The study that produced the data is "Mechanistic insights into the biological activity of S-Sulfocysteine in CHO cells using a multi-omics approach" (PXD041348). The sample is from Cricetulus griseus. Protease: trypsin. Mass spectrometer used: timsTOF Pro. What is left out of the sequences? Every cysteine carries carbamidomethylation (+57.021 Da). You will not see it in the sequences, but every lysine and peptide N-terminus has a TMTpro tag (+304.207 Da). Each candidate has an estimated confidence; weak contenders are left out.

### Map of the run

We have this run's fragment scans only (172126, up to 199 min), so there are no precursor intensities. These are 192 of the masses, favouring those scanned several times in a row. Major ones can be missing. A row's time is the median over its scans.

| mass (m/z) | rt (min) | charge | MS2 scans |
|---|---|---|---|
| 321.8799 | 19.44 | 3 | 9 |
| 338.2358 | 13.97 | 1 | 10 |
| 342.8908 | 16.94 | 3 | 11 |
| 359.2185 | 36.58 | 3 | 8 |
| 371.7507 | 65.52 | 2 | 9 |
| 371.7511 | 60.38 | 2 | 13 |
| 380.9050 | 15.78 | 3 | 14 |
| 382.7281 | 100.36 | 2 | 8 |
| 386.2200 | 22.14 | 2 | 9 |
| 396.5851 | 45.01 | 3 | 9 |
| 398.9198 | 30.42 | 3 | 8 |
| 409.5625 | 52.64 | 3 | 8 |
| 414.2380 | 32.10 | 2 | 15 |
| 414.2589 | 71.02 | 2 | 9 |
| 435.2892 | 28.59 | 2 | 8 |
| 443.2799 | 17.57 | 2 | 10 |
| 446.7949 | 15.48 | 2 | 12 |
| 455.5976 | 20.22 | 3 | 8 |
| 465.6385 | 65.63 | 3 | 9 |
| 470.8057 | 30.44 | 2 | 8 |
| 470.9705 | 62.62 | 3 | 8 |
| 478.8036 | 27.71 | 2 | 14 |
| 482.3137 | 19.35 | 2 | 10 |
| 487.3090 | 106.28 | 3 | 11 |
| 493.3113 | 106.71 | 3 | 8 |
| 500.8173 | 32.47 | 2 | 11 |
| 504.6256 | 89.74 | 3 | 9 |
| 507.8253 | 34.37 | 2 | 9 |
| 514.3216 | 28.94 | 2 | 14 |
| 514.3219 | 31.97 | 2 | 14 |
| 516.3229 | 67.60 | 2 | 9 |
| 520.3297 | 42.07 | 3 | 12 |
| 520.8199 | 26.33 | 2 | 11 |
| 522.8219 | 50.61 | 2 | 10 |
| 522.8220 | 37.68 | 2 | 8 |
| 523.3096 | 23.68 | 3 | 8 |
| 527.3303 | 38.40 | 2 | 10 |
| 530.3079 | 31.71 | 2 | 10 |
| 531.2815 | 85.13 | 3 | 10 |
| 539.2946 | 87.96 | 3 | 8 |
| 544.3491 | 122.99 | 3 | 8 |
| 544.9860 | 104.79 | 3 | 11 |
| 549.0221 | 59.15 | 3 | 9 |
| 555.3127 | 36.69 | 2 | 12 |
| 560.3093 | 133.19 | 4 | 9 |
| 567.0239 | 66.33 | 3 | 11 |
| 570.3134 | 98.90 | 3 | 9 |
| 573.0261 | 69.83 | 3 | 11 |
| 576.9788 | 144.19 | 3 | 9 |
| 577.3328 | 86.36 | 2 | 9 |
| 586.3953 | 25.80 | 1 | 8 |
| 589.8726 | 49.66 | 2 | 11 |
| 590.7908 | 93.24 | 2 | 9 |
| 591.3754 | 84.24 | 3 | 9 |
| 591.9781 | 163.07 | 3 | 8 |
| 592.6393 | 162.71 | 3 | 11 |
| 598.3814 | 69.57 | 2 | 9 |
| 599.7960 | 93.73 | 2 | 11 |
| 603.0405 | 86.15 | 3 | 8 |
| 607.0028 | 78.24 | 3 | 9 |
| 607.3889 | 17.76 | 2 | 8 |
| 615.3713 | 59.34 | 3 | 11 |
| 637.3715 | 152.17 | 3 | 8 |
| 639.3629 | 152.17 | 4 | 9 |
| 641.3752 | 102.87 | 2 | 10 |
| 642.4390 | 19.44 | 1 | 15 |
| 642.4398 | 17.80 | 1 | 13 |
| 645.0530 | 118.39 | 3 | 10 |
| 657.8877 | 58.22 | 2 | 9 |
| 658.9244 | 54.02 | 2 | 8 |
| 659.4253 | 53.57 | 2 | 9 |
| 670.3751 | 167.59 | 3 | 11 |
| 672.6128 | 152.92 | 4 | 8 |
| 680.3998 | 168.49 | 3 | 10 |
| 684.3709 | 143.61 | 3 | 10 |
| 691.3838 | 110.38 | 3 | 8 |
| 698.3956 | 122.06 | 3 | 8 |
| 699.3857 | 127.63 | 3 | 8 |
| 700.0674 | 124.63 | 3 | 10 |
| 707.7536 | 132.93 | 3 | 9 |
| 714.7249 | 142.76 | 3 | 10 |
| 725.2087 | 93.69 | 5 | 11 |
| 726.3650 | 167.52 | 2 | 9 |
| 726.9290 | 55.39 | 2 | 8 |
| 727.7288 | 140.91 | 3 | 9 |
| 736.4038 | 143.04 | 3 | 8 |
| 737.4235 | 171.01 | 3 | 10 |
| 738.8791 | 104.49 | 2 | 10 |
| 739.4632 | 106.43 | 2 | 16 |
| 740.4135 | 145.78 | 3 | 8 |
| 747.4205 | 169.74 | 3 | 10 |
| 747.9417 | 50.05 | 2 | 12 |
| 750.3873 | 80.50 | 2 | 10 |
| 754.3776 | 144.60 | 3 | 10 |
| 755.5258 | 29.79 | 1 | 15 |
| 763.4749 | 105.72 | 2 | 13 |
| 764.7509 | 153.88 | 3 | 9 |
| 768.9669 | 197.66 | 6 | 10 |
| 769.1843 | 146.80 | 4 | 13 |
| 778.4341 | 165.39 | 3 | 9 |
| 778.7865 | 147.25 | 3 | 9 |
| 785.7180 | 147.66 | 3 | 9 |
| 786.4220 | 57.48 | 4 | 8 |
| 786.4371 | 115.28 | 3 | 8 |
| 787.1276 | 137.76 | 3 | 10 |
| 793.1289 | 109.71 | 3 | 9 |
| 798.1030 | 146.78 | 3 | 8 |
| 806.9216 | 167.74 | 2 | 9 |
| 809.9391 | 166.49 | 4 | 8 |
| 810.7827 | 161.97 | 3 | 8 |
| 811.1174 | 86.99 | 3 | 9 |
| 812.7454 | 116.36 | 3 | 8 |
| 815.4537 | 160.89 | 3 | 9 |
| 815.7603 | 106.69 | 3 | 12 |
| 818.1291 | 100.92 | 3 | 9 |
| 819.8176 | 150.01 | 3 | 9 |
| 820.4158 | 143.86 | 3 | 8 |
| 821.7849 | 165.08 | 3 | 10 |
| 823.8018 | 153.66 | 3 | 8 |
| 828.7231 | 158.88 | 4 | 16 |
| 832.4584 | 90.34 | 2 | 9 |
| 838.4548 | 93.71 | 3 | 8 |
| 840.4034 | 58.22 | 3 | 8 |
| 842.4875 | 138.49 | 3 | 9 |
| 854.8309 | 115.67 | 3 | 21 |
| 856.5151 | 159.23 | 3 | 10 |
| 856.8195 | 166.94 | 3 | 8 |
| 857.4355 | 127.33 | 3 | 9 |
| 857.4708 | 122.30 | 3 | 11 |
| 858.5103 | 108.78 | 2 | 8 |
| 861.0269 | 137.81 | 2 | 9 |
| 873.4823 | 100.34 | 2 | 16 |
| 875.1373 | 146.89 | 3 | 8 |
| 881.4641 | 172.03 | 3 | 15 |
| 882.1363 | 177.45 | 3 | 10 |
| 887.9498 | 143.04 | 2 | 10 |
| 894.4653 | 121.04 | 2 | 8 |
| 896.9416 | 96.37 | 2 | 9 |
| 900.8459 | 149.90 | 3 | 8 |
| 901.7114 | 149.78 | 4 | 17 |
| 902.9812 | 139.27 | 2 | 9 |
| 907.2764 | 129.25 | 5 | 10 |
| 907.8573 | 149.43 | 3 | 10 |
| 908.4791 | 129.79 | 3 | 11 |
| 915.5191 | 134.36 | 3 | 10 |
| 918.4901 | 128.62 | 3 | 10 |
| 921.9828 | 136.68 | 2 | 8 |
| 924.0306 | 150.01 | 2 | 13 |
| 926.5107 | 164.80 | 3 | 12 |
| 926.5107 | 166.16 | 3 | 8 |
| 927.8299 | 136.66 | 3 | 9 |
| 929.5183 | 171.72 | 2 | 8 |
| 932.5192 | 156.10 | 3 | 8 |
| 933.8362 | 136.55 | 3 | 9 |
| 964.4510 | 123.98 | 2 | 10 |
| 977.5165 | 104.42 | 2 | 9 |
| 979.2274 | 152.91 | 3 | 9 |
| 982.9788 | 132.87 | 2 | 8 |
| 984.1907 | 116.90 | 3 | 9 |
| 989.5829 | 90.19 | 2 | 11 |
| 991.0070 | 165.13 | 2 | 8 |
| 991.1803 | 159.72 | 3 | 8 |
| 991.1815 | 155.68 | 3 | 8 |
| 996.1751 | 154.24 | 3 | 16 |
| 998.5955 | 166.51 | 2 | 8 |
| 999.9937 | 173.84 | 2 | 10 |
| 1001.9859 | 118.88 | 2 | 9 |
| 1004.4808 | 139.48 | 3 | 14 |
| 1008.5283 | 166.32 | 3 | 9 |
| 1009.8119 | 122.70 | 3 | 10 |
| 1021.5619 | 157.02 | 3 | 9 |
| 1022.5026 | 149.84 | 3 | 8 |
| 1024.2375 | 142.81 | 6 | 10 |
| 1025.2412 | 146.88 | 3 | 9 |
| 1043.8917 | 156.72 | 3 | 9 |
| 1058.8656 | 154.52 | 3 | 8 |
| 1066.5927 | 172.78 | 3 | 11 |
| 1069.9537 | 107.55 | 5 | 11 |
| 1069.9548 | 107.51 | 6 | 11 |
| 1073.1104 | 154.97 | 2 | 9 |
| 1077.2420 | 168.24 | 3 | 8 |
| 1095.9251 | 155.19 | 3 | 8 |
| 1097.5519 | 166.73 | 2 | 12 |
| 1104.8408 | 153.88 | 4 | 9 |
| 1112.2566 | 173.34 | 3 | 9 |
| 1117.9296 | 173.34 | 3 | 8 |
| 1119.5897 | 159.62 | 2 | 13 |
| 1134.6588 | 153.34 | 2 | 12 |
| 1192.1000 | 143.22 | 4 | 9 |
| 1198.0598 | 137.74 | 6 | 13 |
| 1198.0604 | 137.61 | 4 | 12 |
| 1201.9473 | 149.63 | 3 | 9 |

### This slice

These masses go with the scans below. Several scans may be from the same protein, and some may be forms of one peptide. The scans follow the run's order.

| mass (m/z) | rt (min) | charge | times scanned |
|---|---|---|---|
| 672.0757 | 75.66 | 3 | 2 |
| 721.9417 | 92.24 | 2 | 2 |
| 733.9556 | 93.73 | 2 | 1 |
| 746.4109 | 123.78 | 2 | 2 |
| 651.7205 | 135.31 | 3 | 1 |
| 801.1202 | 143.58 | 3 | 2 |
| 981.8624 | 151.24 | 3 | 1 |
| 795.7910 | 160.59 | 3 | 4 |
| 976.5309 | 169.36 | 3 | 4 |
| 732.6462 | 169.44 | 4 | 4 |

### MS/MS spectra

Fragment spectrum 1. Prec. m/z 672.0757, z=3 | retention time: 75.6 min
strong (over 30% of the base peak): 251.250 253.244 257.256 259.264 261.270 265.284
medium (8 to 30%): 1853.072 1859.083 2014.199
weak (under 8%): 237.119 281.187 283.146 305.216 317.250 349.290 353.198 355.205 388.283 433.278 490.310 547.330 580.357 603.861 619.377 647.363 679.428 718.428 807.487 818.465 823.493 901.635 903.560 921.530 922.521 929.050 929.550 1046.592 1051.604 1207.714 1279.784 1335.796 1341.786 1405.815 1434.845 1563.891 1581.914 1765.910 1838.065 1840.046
Candidate sequences: {"QNKLDQVEK": "probable"}
Fragment matches:
ion	m/z
y2 +EK	580.357
y3 +V	679.428
y4 +Q	807.487
y5 +D	922.521
y8 +NKL	1581.914
b1 +Q	433.278
b3^2 +NK	490.310
b5 +LD	1207.714
b6 +Q	1335.796
b7 +V	1434.845
b8 +E	1563.891
precursor	2014.199

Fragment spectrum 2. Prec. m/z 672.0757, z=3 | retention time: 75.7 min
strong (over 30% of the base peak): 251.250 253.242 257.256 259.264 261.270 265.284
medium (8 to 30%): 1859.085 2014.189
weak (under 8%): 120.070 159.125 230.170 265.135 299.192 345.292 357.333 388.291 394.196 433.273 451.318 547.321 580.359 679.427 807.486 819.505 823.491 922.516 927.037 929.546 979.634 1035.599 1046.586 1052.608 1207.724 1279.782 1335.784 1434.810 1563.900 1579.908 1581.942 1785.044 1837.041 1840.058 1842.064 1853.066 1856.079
The same precursor as scan 1 and at about the same time. The peaks in common include scan 1's b5, b6, b8, y2, y3, y4, y5 and y8.
Candidate sequences: {"QNKLDQVEK": "probable"}
Fragment matches:
ion	m/z
y1 +K	451.318
y2 +E	580.359
y3 +V	679.427
y4 +Q	807.486
y5 +D	922.516
y6 +L	1035.599
y8 +NK	1581.942
b1 +Q	433.273
b2 +N	547.321
b5 +KLD	1207.724
b6 +Q	1335.784
b8 +VE	1563.900

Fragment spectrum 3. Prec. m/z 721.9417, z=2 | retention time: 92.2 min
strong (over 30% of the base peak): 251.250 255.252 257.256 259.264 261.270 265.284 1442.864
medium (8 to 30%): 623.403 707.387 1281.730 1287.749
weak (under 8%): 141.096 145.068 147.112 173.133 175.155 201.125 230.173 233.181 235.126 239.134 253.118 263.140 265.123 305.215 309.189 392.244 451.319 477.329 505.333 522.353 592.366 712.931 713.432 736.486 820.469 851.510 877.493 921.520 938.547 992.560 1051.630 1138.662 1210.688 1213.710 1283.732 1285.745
Candidate sequences: {"SLSDITAK": "probable"}
Fragment matches:
ion	m/z
y1 +K	451.319
y2 +A	522.353
y3 +T	623.403
y4 +I	736.486
y5 +D	851.510
y6 +S	938.547
y7 +L	1051.630
b1 +S	392.244
b2 +L	505.333
b3 +S	592.366
b4 +D	707.387
b5 +I	820.469
b6 +T	921.520
b7 +A	992.560
a2	477.329
precursor-H2O^2	712.931
precursor-NH3^2	713.432
precursor	1442.864
whole tag	305.215

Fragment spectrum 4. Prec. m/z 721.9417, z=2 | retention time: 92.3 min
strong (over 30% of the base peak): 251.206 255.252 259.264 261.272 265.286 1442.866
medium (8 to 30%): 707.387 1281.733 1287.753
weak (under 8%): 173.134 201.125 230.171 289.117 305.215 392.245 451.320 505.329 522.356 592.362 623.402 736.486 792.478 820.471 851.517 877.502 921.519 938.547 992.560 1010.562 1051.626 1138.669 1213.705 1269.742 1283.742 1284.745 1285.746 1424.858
The same precursor as scan 3 and at about the same time. Shared peaks include scan 3's b7, y1, y2, y3, y4, y5, y6 and y7.
Candidate sequences: {"SLSDITAK": "probable"}
Fragment matches:
ion	m/z
y1 +K	451.320
y2 +A	522.356
y3 +T	623.402
y4 +I	736.486
y5 +D	851.517
y6 +S	938.547
y7 +L	1051.626
b1 +S	392.245
b2 +L	505.329
b3 +S	592.362
b4 +D	707.387
b5 +I	820.471
b6 +T	921.519
b7 +A	992.560
a5	792.478
precursor	1442.866
whole tag	305.215

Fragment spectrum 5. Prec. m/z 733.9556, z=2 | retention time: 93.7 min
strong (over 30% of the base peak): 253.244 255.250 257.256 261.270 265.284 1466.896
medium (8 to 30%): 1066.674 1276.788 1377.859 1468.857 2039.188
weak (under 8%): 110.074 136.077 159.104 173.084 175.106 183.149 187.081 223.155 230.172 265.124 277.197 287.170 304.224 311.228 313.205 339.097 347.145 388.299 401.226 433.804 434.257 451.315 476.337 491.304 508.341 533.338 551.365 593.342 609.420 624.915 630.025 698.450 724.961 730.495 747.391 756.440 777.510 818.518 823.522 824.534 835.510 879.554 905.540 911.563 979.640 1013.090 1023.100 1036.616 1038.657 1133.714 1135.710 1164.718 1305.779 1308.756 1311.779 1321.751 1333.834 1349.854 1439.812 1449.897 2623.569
Candidate sequences: {"EKLSPLTA": "uncertain"}
Fragment matches:
ion	m/z
b1 +E	434.257
b3 +KL	979.640
b4 +S	1066.674
b7 +PLT	1377.859
precursor	1466.896

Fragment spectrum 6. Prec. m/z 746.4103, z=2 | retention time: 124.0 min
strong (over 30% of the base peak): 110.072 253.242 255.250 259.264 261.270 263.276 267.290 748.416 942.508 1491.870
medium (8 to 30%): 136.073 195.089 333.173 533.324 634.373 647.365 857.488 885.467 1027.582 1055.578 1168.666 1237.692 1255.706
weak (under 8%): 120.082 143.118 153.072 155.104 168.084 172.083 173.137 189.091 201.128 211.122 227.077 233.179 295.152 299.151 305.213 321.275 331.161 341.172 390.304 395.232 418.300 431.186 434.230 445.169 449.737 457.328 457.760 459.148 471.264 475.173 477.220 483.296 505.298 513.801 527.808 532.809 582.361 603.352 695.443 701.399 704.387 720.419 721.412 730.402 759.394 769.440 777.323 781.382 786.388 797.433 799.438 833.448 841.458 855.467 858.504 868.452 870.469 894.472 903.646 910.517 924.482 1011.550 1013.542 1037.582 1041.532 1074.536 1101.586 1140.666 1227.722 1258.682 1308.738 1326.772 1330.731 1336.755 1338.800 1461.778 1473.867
Candidate sequences: {"LDNTHGIISAF": "secure"}
Fragment matches:
ion	m/z
y10	1074.536
b1 +L	418.300
b2 +D	533.324
b3 +N	647.365
b4 +T	748.416
b5 +H	885.467
b6 +G	942.508
b7 +I	1055.578
b8 +I	1168.666
b9 +S	1255.706
b4-H2O	730.402
b5-NH3	868.452
b5-H2O^2	434.230
b6-H2O	924.482
b7-H2O	1037.582
b9-H2O	1237.692
b10-H2O	1308.738
a1	390.304
a4	720.419
a7	1027.582
a8	1140.666
imm H	110.072
imm F	120.082
whole tag	305.213

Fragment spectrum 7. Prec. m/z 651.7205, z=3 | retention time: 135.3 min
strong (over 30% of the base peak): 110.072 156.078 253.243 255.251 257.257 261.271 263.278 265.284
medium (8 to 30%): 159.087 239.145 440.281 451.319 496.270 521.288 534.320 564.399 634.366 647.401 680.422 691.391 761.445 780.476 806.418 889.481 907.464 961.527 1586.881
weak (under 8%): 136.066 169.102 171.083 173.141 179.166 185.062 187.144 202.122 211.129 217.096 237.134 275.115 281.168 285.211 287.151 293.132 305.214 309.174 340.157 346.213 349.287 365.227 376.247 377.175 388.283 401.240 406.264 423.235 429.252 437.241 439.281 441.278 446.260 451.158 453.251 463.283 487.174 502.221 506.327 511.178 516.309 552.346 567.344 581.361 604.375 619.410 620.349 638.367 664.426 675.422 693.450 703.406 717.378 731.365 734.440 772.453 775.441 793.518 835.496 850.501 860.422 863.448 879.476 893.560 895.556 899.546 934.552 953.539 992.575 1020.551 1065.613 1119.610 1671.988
Candidate sequences: {"ASALNEAVLSELK": "probable"}
Fragment matches:
ion	m/z
y1 +K	451.319
y2 +L	564.399
y3 +E	693.450
y4 +S	780.476
y5 +L	893.560
b1 +A	376.247
b2 +S	463.283
b3 +A	534.320
b4 +L	647.401
b5 +N	761.445
b7 +EA	961.527
b3-H2O	516.309
a3	506.327
a4	619.410
whole tag	305.214

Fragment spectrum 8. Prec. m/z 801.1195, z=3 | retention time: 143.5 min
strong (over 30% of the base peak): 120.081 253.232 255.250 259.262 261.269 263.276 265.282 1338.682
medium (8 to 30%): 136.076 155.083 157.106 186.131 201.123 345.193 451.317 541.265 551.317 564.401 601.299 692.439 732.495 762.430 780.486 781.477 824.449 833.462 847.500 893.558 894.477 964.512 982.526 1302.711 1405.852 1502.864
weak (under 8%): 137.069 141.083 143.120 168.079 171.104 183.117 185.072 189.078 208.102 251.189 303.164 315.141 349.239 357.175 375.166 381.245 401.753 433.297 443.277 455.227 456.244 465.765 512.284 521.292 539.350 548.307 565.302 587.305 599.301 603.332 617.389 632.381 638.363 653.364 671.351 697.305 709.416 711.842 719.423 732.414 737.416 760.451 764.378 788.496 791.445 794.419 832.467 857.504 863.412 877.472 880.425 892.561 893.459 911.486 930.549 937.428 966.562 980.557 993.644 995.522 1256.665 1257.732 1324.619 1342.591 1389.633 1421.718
Against scan 7, this peptide measures about 448.20 Da heavier. Recurring here: scan 7's y1, y2, y4 and y5. Moved by the same mass: scan 7's b1 to 824.449 (b5 here), b2 to 911.486 (b6 here), b3 to 982.526 (b7 here).
Candidate sequences: {"M[+15.9949]VTTASALNEAVLSELK": "secure"}
Fragment matches:
ion	m/z
y1 +K	451.317
y2 +L	564.401
y4 +SE	780.486
y5 +L	893.558
b2 +M[+15.9949]V	551.317
b5 +TTA	824.449
b6 +S	911.486
b7 +A	982.526
b10 +LNE	1338.682
y11-NH3^2	737.416
y16-H2O^2	966.562
b5-CH4SO	760.451
b6-H2O	893.459
b7-H2O	964.512

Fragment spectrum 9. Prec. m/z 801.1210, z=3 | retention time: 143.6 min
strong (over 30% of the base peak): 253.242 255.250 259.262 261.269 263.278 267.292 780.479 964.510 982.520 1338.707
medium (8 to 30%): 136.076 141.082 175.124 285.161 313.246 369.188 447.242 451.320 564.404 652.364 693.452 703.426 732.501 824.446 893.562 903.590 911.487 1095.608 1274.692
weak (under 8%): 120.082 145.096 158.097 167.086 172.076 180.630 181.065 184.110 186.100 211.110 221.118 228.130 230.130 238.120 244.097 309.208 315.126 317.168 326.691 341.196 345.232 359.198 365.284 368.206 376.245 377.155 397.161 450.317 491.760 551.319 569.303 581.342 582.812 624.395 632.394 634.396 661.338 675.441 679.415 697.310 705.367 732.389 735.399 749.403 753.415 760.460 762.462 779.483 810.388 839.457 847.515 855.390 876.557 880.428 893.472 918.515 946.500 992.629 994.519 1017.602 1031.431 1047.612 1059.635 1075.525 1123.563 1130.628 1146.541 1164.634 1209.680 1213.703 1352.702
The same precursor as scan 8 and at about the same time. Shared peaks include that scan's b5, b6, b7, b10, y1, y2, y4 and y5.
Candidate sequences: {"M[+15.9949]VTTASALNEAVLSELK": "secure"}
Fragment matches:
ion	m/z
y1 +K	451.320
y2 +L	564.404
y3 +E	693.452
y4 +S	780.479
y5 +L	893.562
y6 +V	992.629
b2 +M[+15.9949]V	551.319
b3 +T	652.364
b4 +T	753.415
b5 +A	824.446
b6 +S	911.487
b7 +A	982.520
b8 +L	1095.608
b10 +NE	1338.707
y3-H2O	675.441
y4-H2O	762.462
b4-H2O	735.399
b6-H2O	893.472
b7-H2O	964.510
b10-CH4SO	1274.692

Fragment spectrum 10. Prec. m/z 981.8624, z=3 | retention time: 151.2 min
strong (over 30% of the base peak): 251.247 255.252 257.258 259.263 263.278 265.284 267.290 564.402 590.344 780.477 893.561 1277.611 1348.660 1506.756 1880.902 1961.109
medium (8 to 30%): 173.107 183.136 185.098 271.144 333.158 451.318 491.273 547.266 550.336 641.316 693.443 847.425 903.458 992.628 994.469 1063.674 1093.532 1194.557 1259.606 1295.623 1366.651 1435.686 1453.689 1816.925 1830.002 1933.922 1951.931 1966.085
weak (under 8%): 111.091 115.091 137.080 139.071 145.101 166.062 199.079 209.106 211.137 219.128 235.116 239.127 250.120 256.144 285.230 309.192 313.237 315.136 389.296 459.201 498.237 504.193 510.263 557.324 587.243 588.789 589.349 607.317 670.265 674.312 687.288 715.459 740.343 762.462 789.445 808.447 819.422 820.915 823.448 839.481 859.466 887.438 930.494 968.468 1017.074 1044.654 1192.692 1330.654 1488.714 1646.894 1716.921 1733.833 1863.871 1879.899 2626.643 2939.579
Against scan 9, the neutral mass is about 542.22 Da heavier. The peaks in common include that scan's y1, y2, y3, y4, y5 and y6. Shifted by that mass: that scan's b2 to 1093.532 (b7 here), b4 to 1295.623 (b9 here), b5 to 1366.651 (b10 here), b6 to 1453.689 (b11 here), b10 to 1880.902 (b15 here).
Candidate sequences: {"GEVPCM[+15.9949]VTTASALNEAVLSELK": "secure"}
Fragment matches:
ion	m/z
y1 +K	451.318
y2 +L	564.402
y3 +E	693.443
y4 +S	780.477
y5 +L	893.561
y6 +V	992.628
y7 +A	1063.674
y8 +E	1192.692
y12^2	789.445
b2 +GE	491.273
b3 +V	590.344
b5 +PC	847.425
b6 +M[+15.9949]	994.469
b7 +V	1093.532
b9 +TT	1295.623
b10 +A	1366.651
b11 +S	1453.689
b15	1880.902
b16 +A	1951.931
y4-H2O	762.462
b9-H2O	1277.611
b10-H2O	1348.660
b11-H2O	1435.686
b14-H2O	1733.833
b15-NH3	1863.871
b16-H2O	1933.922
internal VPCM[+15.9949]	504.193

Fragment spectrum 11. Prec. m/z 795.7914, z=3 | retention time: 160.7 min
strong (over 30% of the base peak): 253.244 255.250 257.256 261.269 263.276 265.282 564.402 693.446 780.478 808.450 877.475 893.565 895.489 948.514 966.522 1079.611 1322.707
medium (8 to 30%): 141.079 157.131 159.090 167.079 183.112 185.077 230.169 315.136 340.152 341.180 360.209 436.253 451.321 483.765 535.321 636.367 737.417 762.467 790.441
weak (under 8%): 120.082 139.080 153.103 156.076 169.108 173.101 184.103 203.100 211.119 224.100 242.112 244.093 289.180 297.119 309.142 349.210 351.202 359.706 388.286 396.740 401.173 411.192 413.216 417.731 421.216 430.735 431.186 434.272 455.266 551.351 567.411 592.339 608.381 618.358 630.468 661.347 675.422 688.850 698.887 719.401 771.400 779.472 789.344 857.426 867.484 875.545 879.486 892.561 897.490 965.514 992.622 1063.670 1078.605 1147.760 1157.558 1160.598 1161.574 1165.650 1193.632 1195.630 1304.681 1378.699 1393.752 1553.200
Relative to scan 8, the neutral mass is about 15.98 Da lighter. Shared peaks include that scan's y1, y2, y4 and y5. Shifted by that mass: scan 8's b2 to 535.321, b5 to 808.450, b6 to 895.489, b7 to 966.522, b10 to 1322.707.
Candidate sequences: {"MVTTASALNEAVLSELK": "secure"}
Fragment matches:
ion	m/z
y1 +K	451.321
y2 +L	564.402
y3 +E	693.446
y4 +S	780.478
y5 +L	893.565
y6 +V	992.622
y7 +A	1063.670
b1 +M	436.253
b2 +V	535.321
b3 +T	636.367
b4 +T	737.417
b5 +A	808.450
b6 +S	895.489
b7 +A	966.522
b8 +L	1079.611
b9 +N	1193.632
b10 +E	1322.707
b11 +A	1393.752
y4-H2O	762.467
y5-H2O	875.545
b3-H2O	618.358
b4-H2O	719.401
b5-H2O	790.441
b6-H2O	877.475
b7-H2O	948.514
b10-H2O	1304.681
a3	608.381
a9	1165.650
internal NE	244.093

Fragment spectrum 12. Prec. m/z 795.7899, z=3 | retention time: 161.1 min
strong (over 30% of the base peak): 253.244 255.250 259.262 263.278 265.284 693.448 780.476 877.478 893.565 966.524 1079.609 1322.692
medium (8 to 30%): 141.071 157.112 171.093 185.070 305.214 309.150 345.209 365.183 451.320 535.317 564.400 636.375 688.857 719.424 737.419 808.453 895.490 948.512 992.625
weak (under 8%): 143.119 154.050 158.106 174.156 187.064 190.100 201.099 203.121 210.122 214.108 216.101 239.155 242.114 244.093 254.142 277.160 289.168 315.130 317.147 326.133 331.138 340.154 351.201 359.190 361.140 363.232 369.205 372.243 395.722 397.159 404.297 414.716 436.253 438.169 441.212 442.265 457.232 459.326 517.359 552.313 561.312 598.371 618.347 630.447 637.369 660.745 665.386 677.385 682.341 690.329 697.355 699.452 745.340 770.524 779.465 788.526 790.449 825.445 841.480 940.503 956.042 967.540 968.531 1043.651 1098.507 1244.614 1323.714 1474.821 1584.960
Same precursor as scan 11 and at about the same time. Recurring here: scan 11's b8, b10, y1, y2, y3, y4, y5 and y6.
Candidate sequences: {"MVTTASALNEAVLSELK": "secure"}
Fragment matches:
ion	m/z
y1 +K	451.320
y2 +L	564.400
y3 +E	693.448
y4 +S	780.476
y5 +L	893.565
y6 +V	992.625
b1 +M	436.253
b2 +V	535.317
b3 +T	636.375
b4 +T	737.419
b5 +A	808.453
b6 +S	895.490
b7 +A	966.524
b8 +L	1079.609
b10 +NE	1322.692
b5-H2O	790.449
b6-H2O	877.478
b7-H2O	948.512
internal NEA	315.130
whole tag	305.214

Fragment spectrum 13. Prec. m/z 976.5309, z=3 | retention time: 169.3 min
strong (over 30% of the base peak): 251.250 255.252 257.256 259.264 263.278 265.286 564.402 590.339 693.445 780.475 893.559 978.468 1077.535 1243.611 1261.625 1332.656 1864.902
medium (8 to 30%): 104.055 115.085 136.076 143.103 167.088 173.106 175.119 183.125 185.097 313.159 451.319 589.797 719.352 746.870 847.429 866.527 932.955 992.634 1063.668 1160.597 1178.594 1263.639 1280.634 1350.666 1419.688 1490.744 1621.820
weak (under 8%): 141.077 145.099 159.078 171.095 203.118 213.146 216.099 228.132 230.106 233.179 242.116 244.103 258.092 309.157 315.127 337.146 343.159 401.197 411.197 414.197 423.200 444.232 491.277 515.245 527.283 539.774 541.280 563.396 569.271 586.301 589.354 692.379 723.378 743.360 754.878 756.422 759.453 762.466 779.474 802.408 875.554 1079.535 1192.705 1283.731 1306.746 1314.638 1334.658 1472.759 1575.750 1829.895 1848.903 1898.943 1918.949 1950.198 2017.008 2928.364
Compared with scan 10, the neutral mass is about 15.99 Da lighter. Recurring here: that scan's y1, y2, y3, y4, y5, y6, y7 and y8. Shifted by that mass: scan 10's b6 to 978.468, b7 to 1077.535, b10 to 1350.666, b15 to 1864.902.
Candidate sequences: {"GEVPCMVTTASALNEAVLSELK": "secure"}
Fragment matches:
ion	m/z
y1 +K	451.319
y2 +L	564.402
y3 +E	693.445
y4 +S	780.475
y5 +L	893.559
y6 +V	992.634
y7 +A	1063.668
y8 +E	1192.705
y9 +N	1306.746
b2 +GE	491.277
b3 +V	590.339
b5 +PC	847.429
b6 +M	978.468
b7 +V	1077.535
b10 +TTA	1350.666
b13 +SAL	1621.820
b15 +NE	1864.902
y4-H2O	762.466
y5-H2O	875.554
b9-H2O	1261.625
b10-H2O	1332.656
b11-H2O	1419.688
b17-H2O	2017.008
internal LN	228.132
internal PC	258.092
internal NEA	315.127
internal NEAV	414.197

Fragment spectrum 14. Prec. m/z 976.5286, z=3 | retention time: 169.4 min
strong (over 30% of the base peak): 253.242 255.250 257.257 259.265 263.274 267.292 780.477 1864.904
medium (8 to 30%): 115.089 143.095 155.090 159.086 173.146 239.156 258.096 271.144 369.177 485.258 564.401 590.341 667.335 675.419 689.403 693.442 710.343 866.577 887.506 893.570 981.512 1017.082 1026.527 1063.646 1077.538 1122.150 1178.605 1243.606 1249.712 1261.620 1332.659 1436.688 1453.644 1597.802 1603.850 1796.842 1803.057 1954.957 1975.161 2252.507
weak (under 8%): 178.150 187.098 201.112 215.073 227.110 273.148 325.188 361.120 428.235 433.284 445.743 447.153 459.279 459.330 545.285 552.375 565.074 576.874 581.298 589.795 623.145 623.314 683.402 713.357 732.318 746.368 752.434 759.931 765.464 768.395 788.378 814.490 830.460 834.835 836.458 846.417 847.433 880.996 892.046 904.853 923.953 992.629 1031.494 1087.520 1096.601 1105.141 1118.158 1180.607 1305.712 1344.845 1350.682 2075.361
The same precursor as scan 13 and at about the same time. Recurring here: scan 13's b7, b10, b15, y2, y3, y4, y5 and y6.
Candidate sequences: {"GEVPCMVTTASALNEAVLSELK": "secure"}
Fragment matches:
ion	m/z
y2 +LK	564.401
y3 +E	693.442
y4 +S	780.477
y5 +L	893.570
y6 +V	992.629
b3 +GEV	590.341
b5 +PC	847.433
b7 +MV	1077.538
b8 +T	1178.605
b10 +TA	1350.682
b15	1864.904
b9-H2O	1261.620
b10-H2O	1332.659

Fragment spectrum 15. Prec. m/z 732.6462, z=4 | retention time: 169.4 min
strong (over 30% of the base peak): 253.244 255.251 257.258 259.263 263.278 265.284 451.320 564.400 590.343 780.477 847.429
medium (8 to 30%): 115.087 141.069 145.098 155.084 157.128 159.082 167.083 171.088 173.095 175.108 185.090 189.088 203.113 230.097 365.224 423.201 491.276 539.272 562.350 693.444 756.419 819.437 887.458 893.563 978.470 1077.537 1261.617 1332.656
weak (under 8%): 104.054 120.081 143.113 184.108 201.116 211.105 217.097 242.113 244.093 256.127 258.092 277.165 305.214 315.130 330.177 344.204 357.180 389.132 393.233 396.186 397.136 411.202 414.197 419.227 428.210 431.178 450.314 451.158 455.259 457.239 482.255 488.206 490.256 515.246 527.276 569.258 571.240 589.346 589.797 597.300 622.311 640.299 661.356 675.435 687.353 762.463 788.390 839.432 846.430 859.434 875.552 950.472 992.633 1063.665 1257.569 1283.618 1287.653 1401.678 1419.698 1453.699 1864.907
Same neutral mass as scan 14, at another charge and at about the same time. Shared peaks include that scan's b5, b7, b15, y2, y3, y4, y5 and y6.
Candidate sequences: {"GEVPCMVTTASALNEAVLSELK": "secure"}
Fragment matches:
ion	m/z
y1 +K	451.320
y2 +L	564.400
y3 +E	693.444
y4 +S	780.477
y5 +L	893.563
y6 +V	992.633
y7 +A	1063.665
b2 +GE	491.276
b3 +V	590.343
b5 +PC	847.429
b6 +M	978.470
b7 +V	1077.537
b15	1864.907
y3-H2O	675.435
y4-H2O	762.463
y5-H2O	875.552
b9-H2O	1261.617
b10-H2O	1332.656
b11-H2O	1419.698
a3	562.350
a5	819.437
a6	950.472
internal NEA	315.130
internal PCM	389.132
internal NEAV	414.197
internal ALNE	428.210
imm M	104.054
whole tag	305.214

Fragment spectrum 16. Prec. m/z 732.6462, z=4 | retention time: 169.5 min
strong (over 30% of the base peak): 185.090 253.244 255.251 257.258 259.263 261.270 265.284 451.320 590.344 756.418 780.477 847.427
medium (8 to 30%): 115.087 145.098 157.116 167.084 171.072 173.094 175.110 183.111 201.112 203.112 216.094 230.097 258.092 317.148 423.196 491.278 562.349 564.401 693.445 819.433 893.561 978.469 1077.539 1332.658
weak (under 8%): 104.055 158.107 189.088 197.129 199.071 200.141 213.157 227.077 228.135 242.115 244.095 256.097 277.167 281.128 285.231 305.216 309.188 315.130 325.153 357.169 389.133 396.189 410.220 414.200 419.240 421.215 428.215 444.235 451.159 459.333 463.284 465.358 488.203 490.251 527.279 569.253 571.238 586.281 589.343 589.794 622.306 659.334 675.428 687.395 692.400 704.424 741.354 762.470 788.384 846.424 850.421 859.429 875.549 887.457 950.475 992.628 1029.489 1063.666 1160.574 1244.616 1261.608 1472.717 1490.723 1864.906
The same precursor as scan 15 and at about the same time. Recurring here: that scan's b15, y1, y2, y3, y4, y5, y6 and y7.
Candidate sequences: {"GEVPCMVTTASALNEAVLSELK": "secure"}
Fragment matches:
ion	m/z
y1 +K	451.320
y2 +L	564.401
y3 +E	693.445
y4 +S	780.477
y5 +L	893.561
y6 +V	992.628
y7 +A	1063.666
b2 +GE	491.278
b3 +V	590.344
b4 +P	687.395
b5 +C	847.427
b6 +M	978.469
b7 +V	1077.539
b15	1864.906
y3-H2O	675.428
y4-H2O	762.470
y5-H2O	875.549
b8-H2O	1160.574
b10-H2O	1332.658
b12-H2O	1490.723
a2	463.284
a3	562.349
a5	819.433
a6	950.475
internal NEA	315.130
internal PCM	389.133
internal NEAV	414.200
internal ALNE	428.215
whole tag	305.216

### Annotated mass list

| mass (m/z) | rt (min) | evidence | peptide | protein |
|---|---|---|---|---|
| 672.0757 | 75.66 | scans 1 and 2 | QNKLDQVEK | Atp5po |
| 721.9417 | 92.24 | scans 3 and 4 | SLSDITAK | Atp5po |
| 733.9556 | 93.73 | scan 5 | EKLSPLTA (only a guess) | Atp5po, if the peptide is right |
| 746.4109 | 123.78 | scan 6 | LDNTHGIISAF | Atp5po |
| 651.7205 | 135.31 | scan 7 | ASALNEAVLSELK | Atp5po |
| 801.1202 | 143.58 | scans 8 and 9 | M[+15.9949]VTTASALNEAVLSELK | Atp5po |
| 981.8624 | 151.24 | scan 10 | GEVPCM[+15.9949]VTTASALNEAVLSELK | Atp5po |
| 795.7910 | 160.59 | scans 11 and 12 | MVTTASALNEAVLSELK | Atp5po |
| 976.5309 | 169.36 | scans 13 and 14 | GEVPCMVTTASALNEAVLSELK | Atp5po |
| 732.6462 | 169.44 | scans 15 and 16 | GEVPCMVTTASALNEAVLSELK | Atp5po |

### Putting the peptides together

- Scans 1, 2, 3, 4, 6, 7, 8, 9, 10, 11, 12, 13, 14, 15 and 16: 6 peptides of ATP synthase peripheral stalk subunit OSCP, mitochondrial (Atp5po, A0A9J7FYF9). These scans cover residues 95-103, 134-141, 161-171 and 180-201 of its 256 residues. Scan 5 may belong here too.